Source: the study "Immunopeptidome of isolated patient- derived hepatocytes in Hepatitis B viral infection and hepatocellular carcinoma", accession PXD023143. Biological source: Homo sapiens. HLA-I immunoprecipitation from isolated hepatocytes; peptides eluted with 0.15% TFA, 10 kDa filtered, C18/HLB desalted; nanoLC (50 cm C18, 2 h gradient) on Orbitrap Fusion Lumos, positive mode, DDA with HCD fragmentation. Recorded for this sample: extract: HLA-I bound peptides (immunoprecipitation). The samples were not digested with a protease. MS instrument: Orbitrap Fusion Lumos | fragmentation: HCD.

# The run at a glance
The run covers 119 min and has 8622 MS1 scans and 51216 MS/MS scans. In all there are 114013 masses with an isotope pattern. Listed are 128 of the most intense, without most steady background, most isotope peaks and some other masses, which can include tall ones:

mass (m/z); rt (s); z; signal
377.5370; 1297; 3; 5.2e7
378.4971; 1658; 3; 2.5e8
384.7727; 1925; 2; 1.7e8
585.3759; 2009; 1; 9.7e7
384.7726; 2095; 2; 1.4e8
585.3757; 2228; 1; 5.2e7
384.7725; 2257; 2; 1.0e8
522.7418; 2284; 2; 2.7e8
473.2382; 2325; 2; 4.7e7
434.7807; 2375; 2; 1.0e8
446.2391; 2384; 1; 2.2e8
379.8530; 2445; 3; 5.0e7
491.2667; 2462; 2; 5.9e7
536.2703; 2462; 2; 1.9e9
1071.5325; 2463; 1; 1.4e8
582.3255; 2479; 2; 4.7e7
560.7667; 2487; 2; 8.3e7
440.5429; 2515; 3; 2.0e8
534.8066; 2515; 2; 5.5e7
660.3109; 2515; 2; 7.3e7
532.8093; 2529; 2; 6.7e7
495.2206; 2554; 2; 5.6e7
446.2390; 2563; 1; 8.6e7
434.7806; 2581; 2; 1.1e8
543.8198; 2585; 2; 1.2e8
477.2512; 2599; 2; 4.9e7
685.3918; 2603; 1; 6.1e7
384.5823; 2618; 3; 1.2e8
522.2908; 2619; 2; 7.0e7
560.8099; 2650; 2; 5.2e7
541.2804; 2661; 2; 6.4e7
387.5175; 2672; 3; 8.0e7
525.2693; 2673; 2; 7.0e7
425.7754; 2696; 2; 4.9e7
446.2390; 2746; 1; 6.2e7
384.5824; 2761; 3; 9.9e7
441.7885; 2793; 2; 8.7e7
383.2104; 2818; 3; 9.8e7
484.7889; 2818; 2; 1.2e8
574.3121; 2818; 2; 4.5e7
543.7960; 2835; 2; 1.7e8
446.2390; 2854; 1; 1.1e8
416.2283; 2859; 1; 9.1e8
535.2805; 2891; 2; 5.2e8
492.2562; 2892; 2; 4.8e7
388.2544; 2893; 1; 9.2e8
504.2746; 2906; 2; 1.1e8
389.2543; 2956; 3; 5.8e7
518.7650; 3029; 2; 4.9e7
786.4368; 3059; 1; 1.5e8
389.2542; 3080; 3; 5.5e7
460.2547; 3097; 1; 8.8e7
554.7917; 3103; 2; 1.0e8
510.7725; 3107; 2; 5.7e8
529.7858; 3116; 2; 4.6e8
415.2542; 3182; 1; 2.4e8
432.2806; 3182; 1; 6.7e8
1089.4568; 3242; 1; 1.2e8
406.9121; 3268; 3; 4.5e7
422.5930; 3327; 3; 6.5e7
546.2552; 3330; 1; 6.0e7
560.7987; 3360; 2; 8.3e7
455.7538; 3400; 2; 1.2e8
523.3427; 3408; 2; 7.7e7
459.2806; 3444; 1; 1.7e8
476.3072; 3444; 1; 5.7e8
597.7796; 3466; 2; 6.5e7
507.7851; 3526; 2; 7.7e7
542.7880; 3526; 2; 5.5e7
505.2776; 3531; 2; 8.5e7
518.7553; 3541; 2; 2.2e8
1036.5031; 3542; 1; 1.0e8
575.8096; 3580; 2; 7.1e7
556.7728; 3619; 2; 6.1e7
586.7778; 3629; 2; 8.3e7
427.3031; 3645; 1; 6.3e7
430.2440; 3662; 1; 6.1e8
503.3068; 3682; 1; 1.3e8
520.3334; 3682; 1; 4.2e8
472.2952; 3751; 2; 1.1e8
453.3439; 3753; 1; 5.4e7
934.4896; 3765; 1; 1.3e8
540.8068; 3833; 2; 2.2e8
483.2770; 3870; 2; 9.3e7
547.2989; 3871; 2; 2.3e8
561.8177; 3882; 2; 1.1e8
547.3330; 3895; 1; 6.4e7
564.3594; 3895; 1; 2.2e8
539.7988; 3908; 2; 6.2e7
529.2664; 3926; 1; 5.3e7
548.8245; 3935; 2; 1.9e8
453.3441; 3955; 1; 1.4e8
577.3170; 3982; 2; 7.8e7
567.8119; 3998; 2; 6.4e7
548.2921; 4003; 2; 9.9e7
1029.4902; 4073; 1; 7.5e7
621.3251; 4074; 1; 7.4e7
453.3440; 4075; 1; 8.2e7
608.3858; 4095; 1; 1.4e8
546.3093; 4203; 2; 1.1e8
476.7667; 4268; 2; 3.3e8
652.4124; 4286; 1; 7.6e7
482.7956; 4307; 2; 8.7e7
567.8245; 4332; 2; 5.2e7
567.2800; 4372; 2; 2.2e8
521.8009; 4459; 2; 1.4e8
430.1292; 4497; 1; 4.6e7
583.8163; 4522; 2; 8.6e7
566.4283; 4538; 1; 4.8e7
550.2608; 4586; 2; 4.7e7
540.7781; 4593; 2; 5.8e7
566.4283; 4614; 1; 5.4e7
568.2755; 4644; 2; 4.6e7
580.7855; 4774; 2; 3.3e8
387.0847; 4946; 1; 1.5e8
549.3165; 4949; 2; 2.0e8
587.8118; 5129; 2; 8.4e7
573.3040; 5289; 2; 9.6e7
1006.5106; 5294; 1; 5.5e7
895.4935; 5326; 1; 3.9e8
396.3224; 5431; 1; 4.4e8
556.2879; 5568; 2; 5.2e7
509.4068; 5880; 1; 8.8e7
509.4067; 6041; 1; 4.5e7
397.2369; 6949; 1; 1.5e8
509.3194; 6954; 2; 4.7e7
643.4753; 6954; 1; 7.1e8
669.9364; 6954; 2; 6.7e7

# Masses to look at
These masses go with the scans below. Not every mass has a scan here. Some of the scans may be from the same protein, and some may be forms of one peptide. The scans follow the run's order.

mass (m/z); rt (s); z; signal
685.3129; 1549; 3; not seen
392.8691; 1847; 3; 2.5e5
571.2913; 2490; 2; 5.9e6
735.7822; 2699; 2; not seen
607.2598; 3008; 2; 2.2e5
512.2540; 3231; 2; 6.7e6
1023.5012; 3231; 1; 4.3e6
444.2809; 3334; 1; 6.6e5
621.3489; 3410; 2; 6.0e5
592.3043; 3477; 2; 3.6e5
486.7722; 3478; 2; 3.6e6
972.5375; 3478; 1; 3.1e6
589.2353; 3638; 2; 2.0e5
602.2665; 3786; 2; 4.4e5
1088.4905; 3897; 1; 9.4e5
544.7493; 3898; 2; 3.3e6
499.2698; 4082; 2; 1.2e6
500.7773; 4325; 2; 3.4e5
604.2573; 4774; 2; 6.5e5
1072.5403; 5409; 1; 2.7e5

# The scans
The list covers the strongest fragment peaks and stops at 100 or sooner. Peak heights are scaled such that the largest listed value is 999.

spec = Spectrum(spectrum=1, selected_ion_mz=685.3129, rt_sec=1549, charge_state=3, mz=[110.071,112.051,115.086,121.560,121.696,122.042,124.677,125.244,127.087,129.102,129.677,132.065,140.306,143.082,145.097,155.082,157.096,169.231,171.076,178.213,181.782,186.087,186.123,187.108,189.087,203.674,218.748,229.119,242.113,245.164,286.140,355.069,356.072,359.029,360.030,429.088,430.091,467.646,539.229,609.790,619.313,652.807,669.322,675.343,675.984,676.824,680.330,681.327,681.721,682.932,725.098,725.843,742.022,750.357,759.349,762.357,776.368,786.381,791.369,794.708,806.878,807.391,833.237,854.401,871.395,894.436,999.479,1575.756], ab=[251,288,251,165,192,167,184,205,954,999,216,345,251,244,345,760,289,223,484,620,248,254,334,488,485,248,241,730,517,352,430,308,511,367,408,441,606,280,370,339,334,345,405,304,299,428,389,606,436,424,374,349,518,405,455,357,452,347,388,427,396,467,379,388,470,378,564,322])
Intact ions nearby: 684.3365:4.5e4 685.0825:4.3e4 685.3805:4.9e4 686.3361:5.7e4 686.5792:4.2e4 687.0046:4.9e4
Leading candidate: no confident match

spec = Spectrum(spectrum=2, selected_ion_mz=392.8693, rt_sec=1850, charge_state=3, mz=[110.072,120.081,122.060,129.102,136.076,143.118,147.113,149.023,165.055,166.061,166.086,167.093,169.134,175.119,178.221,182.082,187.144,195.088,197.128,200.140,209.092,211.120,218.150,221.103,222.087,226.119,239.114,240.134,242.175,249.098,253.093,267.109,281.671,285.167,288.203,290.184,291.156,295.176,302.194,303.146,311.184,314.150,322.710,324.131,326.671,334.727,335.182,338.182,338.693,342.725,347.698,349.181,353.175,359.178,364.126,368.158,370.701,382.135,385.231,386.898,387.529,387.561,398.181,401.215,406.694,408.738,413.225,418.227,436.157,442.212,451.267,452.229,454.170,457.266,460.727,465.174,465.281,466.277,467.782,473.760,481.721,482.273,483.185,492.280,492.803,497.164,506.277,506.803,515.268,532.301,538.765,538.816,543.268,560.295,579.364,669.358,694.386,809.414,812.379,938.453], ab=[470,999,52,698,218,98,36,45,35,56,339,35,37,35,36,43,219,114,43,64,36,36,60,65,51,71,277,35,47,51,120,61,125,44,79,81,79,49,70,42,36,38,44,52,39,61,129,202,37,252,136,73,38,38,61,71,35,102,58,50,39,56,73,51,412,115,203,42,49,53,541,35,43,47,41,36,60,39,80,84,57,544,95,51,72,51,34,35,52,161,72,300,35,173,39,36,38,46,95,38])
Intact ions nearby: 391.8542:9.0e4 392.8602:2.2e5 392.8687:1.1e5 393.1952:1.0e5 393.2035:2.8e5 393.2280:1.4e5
Leading candidate: RQQFHDAKF, very high, 99%
From: Threonine--tRNA ligase 1, cytoplasmic (TARS1, P26639)
What each peak is: immonium H (110.07); immonium F (120.08); y1 (166.09); b2 (285.17); internal HDA (324.13); b5^2 (349.18); a3 (385.23); b6-17^2 (398.18); b6^2 (406.69); b3 (413.23); b7^2 (442.21); internal HDAK (452.23); a4 (532.30); b4-17 (543.27); b4 (560.30); b6 (812.38)
Likely co-fragmented peptide: THEDDKYRL, charge 3, m/z 392.86; its peaks: b2 (239.11); y2 (288.20); b3 (368.16); y3 (451.27); b4 (483.19); y4 (579.36); y5 (694.39); y6 (809.41); y7 (938.45)

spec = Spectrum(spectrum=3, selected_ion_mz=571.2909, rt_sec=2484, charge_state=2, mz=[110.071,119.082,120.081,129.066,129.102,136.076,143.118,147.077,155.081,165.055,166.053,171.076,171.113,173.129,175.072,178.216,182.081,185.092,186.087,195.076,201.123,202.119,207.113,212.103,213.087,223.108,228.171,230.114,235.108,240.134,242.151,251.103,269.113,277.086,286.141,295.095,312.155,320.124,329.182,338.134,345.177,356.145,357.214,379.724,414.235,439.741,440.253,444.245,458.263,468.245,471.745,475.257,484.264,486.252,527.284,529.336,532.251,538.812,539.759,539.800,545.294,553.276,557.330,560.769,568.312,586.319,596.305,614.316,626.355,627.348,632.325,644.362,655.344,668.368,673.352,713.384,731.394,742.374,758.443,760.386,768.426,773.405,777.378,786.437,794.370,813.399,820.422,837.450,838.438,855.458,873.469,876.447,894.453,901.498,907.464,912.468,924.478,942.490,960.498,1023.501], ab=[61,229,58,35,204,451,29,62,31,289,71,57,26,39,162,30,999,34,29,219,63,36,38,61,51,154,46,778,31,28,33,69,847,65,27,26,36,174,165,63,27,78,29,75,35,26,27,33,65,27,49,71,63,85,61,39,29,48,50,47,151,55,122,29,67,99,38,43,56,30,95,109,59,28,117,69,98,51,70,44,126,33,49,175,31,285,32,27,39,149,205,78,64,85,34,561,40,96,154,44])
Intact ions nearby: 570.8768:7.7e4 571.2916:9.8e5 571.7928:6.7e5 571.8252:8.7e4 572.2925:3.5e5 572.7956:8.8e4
Leading candidate: TQVKESLSSY, very high, 99%
From: Apolipoprotein C-II (APOC2, P02655)
What each peak is: immonium Y (136.08); internal SS-28 (147.08); internal SL-28 (173.13); internal SS (175.07); y1 (182.08); internal SL (201.12); a2 (202.12); b2-18 (212.10); b2-17 (213.09); internal VK (228.17); b2 (230.11); y2-18 (251.10); y2 (269.11); b3-17 (312.16); b3 (329.18); y3-18 (338.13); internal KES (345.18); y3 (356.15); internal VKE (357.21); b4-17 (440.25); internal VKES (444.25); internal KESL (458.26); b9-18^2 (471.75); b5-18 (568.31); b5 (586.32); b6-18 (655.34); b6 (673.35); a7 (758.44); b7-18 (768.43); b7 (786.44); y7 (813.40); b8-18 (855.46); b8 (873.47); y8-18 (894.45); y8 (912.47); b9-18 (942.49); b9 (960.50); y9-17 (1023.50)

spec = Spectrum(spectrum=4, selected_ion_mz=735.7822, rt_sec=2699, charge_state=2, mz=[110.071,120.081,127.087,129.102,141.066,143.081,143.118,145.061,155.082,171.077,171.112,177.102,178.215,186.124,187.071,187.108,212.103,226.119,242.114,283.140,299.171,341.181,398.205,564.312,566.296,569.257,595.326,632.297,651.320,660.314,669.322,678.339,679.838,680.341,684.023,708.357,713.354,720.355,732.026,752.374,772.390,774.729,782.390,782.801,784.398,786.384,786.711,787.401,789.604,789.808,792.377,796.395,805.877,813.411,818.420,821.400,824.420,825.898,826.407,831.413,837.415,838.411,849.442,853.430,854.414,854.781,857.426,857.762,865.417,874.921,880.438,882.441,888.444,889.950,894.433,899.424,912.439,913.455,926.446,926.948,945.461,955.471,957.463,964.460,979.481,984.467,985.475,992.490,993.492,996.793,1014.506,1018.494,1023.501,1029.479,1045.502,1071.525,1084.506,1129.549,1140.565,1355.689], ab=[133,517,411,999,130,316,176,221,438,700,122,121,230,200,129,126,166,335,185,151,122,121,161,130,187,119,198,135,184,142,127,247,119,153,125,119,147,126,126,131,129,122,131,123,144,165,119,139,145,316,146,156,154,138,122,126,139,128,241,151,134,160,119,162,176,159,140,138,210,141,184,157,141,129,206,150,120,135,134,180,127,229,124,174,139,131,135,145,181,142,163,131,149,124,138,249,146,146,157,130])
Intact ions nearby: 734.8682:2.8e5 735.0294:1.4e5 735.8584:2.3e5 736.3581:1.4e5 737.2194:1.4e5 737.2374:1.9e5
Leading candidate: no peptide assigned

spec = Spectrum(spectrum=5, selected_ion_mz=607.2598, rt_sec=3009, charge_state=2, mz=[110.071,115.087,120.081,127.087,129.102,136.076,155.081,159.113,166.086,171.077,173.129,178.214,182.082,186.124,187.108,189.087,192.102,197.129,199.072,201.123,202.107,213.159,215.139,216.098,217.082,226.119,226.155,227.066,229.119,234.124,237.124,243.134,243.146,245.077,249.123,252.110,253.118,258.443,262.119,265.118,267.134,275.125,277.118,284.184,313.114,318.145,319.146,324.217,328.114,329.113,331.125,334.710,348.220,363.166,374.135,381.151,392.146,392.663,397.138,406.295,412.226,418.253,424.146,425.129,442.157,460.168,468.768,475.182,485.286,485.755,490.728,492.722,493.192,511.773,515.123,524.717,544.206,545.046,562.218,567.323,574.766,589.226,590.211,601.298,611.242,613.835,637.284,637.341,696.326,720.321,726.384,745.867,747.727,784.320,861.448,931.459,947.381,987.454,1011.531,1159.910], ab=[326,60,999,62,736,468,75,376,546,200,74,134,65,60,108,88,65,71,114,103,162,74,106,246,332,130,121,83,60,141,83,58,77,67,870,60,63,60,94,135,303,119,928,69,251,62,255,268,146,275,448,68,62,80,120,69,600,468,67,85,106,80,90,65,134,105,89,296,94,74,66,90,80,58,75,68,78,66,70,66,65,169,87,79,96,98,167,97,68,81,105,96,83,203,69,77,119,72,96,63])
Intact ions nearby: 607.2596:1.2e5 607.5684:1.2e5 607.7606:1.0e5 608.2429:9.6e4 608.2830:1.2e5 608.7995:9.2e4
Leading candidate: HHSFQM[Oxidation]YTF, moderate, 80%; else none of these, very low, 20%
From: Guanine nucleotide exchange factor VAV2 (VAV2, P52735), if the peptide is right
What each peak is: immonium H (110.07); immonium F (120.08); immonium Y (136.08); y1 (166.09); y2-18 (249.12); y2 (267.13); b2 (275.13); b5^2 (319.15); internal SFQ (363.17); b6^2 (392.66); b8^2 (524.72); b5 (637.28); b6-64 (720.32); b6 (784.32); b7 (947.38)

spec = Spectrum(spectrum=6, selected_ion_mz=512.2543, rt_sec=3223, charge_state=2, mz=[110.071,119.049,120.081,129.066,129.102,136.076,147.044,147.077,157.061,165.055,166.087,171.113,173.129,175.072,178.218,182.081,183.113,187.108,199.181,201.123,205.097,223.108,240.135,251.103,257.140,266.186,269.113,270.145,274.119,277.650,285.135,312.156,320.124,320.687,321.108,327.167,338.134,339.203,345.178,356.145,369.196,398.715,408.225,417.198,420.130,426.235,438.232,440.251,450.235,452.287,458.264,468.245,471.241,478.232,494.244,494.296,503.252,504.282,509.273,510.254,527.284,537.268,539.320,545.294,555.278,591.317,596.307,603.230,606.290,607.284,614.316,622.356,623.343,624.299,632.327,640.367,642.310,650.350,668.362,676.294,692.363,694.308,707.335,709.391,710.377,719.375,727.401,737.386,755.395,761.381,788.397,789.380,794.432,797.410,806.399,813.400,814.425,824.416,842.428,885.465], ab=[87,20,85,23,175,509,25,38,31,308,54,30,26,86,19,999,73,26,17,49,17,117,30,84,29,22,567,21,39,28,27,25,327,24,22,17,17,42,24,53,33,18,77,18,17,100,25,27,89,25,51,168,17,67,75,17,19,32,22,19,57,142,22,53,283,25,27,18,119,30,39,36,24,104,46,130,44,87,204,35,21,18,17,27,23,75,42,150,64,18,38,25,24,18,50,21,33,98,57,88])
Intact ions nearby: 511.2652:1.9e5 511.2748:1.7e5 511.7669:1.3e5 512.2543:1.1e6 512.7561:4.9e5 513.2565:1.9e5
Against scan 3, this peptide measures about 118.07 Da lighter. Recurring here: scan 3's y1, y2, y3 and y7. Shifted by that mass: that scan's b5 to 468.25 (b4 here), b6 to 555.28 (b5 here), b7 to 668.36 (b6 here), b8 to 755.40 (b7 here), b9 to 842.43 (b8 here).
Leading candidate: [Gln->pyro-Glu]-QVKESLSSY, very high, 99%
From: Apolipoprotein C-II (APOC2, P02655)
What each peak is: immonium Y (136.08); internal SS-28 (147.08); internal SS-18 (157.06); internal SL-28 (173.13); internal SS (175.07); y1 (182.08); a2 (183.11); internal SL (201.12); y2-18 (251.10); y2 (269.11); internal KES-18 (327.17); y3-18 (338.13); b3 (339.20); internal KES (345.18); y3 (356.15); b7-18^2 (369.20); internal ESLS (417.20); a4 (440.25); b4-18 (450.24); internal KESL (458.26); b4 (468.25); parent-18^2 (503.25); a5 (527.28); b5-18 (537.27); b5 (555.28); a6 (640.37); b6-18 (650.35); b6 (668.36); a7 (727.40); b7-18 (737.39); b7 (755.40); y7 (813.40); b8-18 (824.42); b8 (842.43)

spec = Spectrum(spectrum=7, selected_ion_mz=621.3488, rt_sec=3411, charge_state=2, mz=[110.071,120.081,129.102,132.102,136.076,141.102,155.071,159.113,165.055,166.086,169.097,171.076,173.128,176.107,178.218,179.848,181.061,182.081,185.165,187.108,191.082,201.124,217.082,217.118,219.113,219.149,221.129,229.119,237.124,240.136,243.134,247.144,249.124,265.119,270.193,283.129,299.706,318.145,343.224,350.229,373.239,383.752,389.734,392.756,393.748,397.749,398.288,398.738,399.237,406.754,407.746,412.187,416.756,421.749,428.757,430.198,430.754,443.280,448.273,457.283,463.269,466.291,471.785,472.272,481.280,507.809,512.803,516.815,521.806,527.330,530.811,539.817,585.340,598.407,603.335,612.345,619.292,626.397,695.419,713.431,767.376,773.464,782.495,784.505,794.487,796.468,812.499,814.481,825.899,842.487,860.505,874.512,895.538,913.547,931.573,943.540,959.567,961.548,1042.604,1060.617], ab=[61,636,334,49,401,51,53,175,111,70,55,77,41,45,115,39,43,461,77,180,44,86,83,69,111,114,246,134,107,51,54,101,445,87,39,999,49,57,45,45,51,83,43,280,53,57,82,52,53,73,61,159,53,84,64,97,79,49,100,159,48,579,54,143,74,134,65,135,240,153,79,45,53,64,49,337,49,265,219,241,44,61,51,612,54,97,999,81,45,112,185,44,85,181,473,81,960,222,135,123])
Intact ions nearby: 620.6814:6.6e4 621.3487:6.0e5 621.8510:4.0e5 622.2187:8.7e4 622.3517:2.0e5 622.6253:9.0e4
Leading candidate: RIKEVSVFTY, very high, 99%
From: Phosphatidylinositol 4-phosphate 3-kinase C2 domain-containing subunit alpha (PIK3C2A, O00443)
What each peak is: immonium F (120.08); immonium Y (136.08); internal VS-28 (159.11); internal VS-18 (169.10); y1 (182.08); internal VS (187.11); internal EV-28 (201.12); internal VF-28 (219.15); internal FT-28 (221.13); internal EV (229.12); internal VF (247.14); internal FT (249.12); y2-18 (265.12); b2 (270.19); y2 (283.13); b7-18^2 (397.75); b3 (398.29); b7^2 (406.75); y3-18 (412.19); y3 (430.20); b9-18^2 (521.81); b4 (527.33); b9^2 (530.81); a5 (598.41); parent-18^2 (612.35); b5 (626.40); b6-18 (695.42); b6 (713.43); a7 (784.51); b7-18 (794.49); b7 (812.50); a8 (931.57); b8 (959.57); b9-18 (1042.60); b9 (1060.62)

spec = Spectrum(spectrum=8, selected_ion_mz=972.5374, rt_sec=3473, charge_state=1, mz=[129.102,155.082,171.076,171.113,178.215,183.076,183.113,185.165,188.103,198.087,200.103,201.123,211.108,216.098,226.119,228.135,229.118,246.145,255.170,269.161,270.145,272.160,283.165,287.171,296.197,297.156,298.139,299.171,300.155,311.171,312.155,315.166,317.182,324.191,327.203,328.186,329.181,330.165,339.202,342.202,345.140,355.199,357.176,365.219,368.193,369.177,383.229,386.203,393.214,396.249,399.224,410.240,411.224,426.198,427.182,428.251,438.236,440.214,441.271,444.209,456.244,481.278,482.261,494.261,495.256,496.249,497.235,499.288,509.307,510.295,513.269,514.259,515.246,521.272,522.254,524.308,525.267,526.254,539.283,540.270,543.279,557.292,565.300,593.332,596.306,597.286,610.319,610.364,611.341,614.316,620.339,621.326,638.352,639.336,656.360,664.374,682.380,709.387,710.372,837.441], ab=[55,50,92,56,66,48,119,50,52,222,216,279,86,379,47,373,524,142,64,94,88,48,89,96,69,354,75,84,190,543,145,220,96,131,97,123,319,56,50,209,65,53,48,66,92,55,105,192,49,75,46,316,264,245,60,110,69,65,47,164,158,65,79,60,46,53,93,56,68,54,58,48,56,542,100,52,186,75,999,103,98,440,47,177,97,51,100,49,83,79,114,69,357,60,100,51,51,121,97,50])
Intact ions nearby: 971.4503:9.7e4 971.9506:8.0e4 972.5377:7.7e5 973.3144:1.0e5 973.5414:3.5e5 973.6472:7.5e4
Leading candidate: EVINTVAQV, very high, 99%
From: Sphingolipid delta(4)-desaturase DES1 (DEGS1, O15121)
What each peak is: a2 (201.12); y2-18 (228.14); b2 (229.12); y2 (246.15); internal TVA (272.16); internal NTV-18 (297.16); y3-18 (299.17); internal INT-18 (311.17); internal NTV (315.17); y3 (317.18); internal VIN (327.20); internal INT (329.18); b3 (342.20); internal NTVA (386.20); y4-17 (399.22); a4 (428.25); b4-18 (438.24); b4 (456.24); y5-18 (499.29); b5-18 (539.28); b5-17 (540.27); b5 (557.29); y6-17 (614.32); b6-18 (638.35); b6-17 (639.34); b6 (656.36); b7-18 (709.39); b7-17 (710.37); b8-18 (837.44)

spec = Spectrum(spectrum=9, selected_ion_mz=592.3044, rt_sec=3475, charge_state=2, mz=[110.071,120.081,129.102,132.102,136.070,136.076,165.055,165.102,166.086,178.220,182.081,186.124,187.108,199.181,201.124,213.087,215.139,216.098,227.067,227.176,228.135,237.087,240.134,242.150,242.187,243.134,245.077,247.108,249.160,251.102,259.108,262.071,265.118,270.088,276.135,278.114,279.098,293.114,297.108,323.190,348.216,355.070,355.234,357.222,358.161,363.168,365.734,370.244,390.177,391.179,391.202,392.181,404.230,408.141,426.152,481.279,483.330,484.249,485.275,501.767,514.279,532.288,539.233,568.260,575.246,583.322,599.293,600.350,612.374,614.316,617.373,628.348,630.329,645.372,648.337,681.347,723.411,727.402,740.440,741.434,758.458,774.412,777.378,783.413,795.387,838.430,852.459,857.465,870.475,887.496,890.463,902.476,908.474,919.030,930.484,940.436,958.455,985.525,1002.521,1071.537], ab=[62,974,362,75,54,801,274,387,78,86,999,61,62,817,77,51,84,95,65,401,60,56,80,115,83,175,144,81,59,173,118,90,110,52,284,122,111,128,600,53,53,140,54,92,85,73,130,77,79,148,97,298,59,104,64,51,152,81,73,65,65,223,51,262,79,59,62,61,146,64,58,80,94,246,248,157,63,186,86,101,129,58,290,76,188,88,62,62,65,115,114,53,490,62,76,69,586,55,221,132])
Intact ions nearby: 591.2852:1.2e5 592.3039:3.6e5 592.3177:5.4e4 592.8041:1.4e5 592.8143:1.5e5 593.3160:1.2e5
Leading candidate: FQKQLLEDY, very high, 99%
From: Nuclear pore complex protein Nup93 (NUP93, Q8N1F7)
What each peak is: immonium F (120.08); immonium Y (136.08); y1 (182.08); b2-17 (259.11); b2 (276.14); y2-18 (279.10); y2 (297.11); b5^2 (323.19); internal QLL (355.23); internal LED (358.16); internal KQL (370.24); b3 (404.23); y3-18 (408.14); y3 (426.15); internal KQLL (483.33); b8^2 (501.77); b4-18 (514.28); b4 (532.29); y4 (539.23); a5 (617.37); b5-17 (628.35); b5 (645.37); b6-18 (740.44); b6-17 (741.43); b6 (758.46); b7-17 (870.48); b7 (887.50); y7-18 (890.46); y7 (908.47); b8 (1002.52)

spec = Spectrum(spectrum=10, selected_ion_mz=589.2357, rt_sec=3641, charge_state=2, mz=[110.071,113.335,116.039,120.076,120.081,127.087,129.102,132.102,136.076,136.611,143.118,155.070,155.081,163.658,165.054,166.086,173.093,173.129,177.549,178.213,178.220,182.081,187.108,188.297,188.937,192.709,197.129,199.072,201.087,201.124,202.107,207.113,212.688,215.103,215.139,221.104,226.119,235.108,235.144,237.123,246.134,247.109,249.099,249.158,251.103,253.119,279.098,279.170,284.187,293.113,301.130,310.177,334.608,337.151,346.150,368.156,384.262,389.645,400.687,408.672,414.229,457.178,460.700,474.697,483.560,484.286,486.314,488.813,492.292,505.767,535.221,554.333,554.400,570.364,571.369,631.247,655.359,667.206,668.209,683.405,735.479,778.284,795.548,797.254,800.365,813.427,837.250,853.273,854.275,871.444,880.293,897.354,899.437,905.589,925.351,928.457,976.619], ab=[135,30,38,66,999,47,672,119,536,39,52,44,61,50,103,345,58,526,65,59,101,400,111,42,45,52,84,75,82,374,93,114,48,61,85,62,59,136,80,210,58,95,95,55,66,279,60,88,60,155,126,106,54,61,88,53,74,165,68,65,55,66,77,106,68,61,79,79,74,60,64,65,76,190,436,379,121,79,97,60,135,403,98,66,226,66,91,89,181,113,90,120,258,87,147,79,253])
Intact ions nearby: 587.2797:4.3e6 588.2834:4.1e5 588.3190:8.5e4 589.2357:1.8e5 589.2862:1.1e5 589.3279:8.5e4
Leading candidate: HYSENM[Oxidation]FSF, very high, 99%
From: Threonine--tRNA ligase 1, cytoplasmic (TARS1, P26639)
What each peak is: immonium H (110.07); immonium F (120.08); immonium Y (136.08); y1 (166.09); y2-18 (235.11); y2 (253.12); b2 (301.13); b6^2 (389.65); b5 (631.25); b6 (778.28); a7 (897.35); b7 (925.35)

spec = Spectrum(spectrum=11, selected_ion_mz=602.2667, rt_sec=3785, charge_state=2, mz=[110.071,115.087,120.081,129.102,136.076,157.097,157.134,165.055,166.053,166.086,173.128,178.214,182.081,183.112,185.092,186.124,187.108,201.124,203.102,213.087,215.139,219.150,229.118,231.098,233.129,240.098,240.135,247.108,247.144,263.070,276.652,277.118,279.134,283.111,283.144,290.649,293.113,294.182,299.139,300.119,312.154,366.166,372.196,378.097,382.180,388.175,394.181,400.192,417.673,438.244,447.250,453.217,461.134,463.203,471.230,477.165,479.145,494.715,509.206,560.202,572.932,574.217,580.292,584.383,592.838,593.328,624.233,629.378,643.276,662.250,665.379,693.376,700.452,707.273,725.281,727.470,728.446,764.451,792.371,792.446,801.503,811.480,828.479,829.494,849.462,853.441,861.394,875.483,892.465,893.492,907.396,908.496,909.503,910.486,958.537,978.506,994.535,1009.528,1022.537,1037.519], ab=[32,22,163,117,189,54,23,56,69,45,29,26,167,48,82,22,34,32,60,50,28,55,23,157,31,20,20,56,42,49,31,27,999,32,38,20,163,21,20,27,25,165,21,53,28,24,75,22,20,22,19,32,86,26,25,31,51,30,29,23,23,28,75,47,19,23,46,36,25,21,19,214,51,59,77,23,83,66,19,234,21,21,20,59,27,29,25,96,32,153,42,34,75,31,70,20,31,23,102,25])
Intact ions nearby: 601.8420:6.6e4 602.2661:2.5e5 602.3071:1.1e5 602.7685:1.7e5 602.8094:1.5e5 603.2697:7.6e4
Leading candidate: FVM[Oxidation]DDTISPY, very high, 99%
From: Sphingolipid delta(4)-desaturase DES1 (DEGS1, O15121)
What each peak is: immonium F (120.08); immonium Y (136.08); y1 (182.08); a2 (219.15); b2 (247.14); y2 (279.13); y3 (366.17); internal M[Oxidation]DD (378.10); b3 (394.18); internal VM[Oxidation]DD (477.17); internal M[Oxidation]DDT (479.15); b4 (509.21); y5 (580.29); b5 (624.23); b6-18 (707.27); b6 (725.28); b8-64 (861.39)

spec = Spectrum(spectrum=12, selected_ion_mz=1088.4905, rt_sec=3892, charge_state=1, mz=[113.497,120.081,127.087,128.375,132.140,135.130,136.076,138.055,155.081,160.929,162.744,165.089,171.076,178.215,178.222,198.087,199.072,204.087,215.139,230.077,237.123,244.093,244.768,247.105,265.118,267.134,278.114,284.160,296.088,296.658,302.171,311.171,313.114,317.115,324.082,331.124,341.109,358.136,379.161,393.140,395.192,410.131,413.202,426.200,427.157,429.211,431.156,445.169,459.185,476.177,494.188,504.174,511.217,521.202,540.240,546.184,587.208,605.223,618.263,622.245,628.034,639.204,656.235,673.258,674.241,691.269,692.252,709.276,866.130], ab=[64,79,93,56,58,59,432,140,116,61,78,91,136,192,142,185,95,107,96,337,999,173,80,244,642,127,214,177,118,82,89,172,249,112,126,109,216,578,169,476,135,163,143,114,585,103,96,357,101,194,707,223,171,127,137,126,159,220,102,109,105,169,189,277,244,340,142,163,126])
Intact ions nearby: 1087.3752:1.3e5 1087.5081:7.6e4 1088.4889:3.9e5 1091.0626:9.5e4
Leading candidate: TYNDQSITF, very high, 99%
From: Interleukin-33 (IL33, O95760)
What each peak is: immonium F (120.08); immonium Y (136.08); a2 (237.12); b2 (265.12); y2 (267.13); internal SIT-18 (284.16); internal SIT (302.17); internal DQS-18 (313.11); internal DQS (331.12); internal NDQ (358.14); b3 (379.16); internal YND (393.14); internal NDQS (445.17); b4-18 (476.18); b4 (494.19); internal YNDQ (521.20); b5-17 (605.22); b5 (622.25); b6-18 (691.27); b6-17 (692.25); b6 (709.28)

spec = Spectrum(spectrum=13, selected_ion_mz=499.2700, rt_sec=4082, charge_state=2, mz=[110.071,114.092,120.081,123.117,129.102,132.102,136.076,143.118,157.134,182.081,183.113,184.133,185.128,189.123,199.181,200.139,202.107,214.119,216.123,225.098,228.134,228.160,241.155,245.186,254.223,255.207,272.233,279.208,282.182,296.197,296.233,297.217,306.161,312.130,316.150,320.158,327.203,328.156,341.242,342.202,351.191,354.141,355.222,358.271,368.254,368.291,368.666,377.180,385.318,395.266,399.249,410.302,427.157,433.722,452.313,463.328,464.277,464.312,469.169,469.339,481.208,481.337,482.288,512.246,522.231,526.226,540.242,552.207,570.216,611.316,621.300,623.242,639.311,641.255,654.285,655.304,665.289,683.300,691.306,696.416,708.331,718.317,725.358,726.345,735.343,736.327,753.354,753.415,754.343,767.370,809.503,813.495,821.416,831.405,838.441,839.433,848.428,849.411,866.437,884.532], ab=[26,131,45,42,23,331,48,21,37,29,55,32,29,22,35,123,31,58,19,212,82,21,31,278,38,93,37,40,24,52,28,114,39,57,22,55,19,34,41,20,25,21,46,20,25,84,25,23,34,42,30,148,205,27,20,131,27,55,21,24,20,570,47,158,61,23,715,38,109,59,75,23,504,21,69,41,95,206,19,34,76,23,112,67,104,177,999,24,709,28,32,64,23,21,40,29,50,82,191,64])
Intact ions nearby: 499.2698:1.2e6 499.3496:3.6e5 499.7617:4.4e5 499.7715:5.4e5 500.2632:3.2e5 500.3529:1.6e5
Leading candidate: SHSDIVNLI, very high, 99%
From: Membrane-associated guanylate kinase, WW and PDZ domain-containing protein 1 (MAGI1, Q96QZ7)
What each peak is: immonium H (110.07); y1-18 (114.09); y1 (132.10); internal NL-28 (200.14); internal VN (214.12); b2 (225.10); internal NL (228.13); y2 (245.19); b3 (312.13); internal SDI (316.15); b6^2 (320.16); internal IVN (327.20); y3-17 (342.20); b7-17^2 (368.67); b7^2 (377.18); b4 (427.16); b8^2 (433.72); a5 (512.25); b5-18 (522.23); b5 (540.24); a6 (611.32); b6-18 (621.30); b6 (639.31); a7 (725.36); b7-18 (735.34); b7-17 (736.33); b7 (753.35); a8 (838.44); b8-18 (848.43); b8-17 (849.41); b8 (866.44)

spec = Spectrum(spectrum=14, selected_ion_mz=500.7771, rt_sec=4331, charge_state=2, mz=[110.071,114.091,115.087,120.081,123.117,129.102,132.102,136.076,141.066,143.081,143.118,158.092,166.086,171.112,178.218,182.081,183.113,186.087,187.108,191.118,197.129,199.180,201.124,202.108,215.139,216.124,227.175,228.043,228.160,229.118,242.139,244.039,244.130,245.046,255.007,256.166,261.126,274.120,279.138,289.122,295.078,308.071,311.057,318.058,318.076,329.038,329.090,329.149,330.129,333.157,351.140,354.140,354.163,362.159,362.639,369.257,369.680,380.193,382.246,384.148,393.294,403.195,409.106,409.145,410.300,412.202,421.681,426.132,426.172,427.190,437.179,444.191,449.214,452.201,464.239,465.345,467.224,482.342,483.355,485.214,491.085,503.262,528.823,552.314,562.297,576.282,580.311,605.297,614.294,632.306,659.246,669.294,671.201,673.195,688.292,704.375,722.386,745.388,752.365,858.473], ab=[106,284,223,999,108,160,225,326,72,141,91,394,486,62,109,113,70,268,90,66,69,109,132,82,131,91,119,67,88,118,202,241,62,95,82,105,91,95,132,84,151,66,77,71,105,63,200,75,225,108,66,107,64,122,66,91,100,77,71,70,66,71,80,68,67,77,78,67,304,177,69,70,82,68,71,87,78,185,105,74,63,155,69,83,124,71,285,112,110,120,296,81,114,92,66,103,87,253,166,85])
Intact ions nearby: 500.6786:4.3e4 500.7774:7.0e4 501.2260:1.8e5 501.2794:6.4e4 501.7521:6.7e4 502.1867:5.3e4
Leading candidate: AAILEHSLF, very high, 98%
From: MORC family CW-type zinc finger protein 3 (MORC3, Q14149)
What each peak is: immonium H (110.07); a2 (115.09); immonium F (120.08); b2 (143.08); y1 (166.09); b3 (256.17); internal EHS (354.14); internal LEH (380.19); internal LEHS (467.22); y4 (503.26); y5-18 (614.29); y5 (632.31); b7-18 (704.38); b7 (722.39); y6 (745.39); y7 (858.47)

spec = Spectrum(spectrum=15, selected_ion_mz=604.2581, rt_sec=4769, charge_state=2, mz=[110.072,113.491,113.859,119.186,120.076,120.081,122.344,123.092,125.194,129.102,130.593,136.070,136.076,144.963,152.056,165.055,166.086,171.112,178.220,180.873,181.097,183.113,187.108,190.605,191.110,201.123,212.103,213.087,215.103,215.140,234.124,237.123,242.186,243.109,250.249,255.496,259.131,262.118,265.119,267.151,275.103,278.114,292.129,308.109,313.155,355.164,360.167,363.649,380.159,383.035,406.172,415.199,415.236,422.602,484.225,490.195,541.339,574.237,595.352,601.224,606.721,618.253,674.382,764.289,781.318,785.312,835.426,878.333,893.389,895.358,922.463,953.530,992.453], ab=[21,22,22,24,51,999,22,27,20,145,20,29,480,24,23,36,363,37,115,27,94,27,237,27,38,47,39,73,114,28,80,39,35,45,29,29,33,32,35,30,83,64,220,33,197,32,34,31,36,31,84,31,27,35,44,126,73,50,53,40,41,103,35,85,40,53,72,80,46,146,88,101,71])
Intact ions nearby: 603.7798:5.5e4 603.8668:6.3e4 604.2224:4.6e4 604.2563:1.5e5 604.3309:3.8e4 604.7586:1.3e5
Leading candidate: YQNPDYNFF, very high, 99%
From: Beta-galactoside alpha-2,6-sialyltransferase 1 (ST6GAL1, P15907)
What each peak is: immonium F (120.08); immonium Y (136.08); y1 (166.09); internal NP (212.10); internal PD (213.09); internal NF-28 (234.12); internal QN (243.11); internal NF (262.12); b2-17 (275.10); internal YN (278.11); b2 (292.13); y2 (313.16); b3 (406.17); internal NPDY (490.20); b5-17 (601.22); b5 (618.25); b6-17 (764.29); b6 (781.32); y6-17 (785.31); b7-17 (878.33); b7 (895.36)

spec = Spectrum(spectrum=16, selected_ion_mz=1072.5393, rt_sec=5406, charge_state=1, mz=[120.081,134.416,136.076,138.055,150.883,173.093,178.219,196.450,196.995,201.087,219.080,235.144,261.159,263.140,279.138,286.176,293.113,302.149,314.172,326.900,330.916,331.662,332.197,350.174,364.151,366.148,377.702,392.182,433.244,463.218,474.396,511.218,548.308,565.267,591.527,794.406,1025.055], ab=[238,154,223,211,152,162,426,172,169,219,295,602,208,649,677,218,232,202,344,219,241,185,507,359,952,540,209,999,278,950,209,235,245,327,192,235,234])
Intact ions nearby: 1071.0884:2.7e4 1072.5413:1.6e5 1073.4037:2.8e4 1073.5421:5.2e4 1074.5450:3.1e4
Leading candidate: VYEAIFAM[Oxidation]L, very high, 99%
From: Peroxisome proliferator-activated receptor alpha (PPARA, Q07869)
What each peak is: immonium F (120.08); immonium Y (136.08); a2 (235.14); b2 (263.14); y2 (279.14); y3-64 (286.18); internal EAI (314.17); internal AIF (332.20); y3 (350.17); internal YEA (364.15); internal FAM[Oxidation] (366.15); b3 (392.18); y4-64 (433.24); b4 (463.22); b7 (794.41)

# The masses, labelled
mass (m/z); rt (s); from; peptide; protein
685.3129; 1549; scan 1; unassigned; -
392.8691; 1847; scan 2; RQQFHDAKF; TARS1
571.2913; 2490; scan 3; TQVKESLSSY; APOC2
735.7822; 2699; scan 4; unassigned; -
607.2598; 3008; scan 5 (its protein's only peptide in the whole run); HHSFQM[Oxidation]YTF (uncertain); VAV2, if the peptide is right (rests on one peptide)
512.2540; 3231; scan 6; [Gln->pyro-Glu]-QVKESLSSY; APOC2
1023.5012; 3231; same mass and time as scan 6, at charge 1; [Gln->pyro-Glu]-QVKESLSSY; APOC2
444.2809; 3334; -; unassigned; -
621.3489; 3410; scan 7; RIKEVSVFTY; PIK3C2A
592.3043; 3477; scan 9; FQKQLLEDY; NUP93
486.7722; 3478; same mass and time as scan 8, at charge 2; EVINTVAQV; DEGS1
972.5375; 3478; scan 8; EVINTVAQV; DEGS1
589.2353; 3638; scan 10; HYSENM[Oxidation]FSF; TARS1
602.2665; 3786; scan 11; FVM[Oxidation]DDTISPY; DEGS1
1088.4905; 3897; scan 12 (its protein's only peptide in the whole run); TYNDQSITF; IL33 (rests on one peptide)
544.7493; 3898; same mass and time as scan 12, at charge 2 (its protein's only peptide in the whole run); TYNDQSITF; IL33 (rests on one peptide)
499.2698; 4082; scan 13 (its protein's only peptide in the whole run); SHSDIVNLI; MAGI1 (rests on one peptide)
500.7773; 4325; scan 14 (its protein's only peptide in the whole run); AAILEHSLF; MORC3 (rests on one peptide)
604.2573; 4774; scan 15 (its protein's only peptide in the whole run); YQNPDYNFF; ST6GAL1 (rests on one peptide)
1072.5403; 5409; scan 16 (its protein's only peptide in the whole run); VYEAIFAM[Oxidation]L; PPARA (rests on one peptide)

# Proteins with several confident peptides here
- Scans 2 and 10: 2 peptides of Threonine--tRNA ligase 1, cytoplasmic (TARS1, P26639). These scans cover residues 391-399 and 638-646 of its 723 residues.
- Scans 3 and 6: 2 peptides of Apolipoprotein C-II (APOC2, P02655). These scans cover residues 38-47 of its 101 residues.
- Scans 8 and 11: 2 peptides of Sphingolipid delta(4)-desaturase DES1 (DEGS1, O15121). These scans cover residues 186-194 and 300-309 of its 323 residues.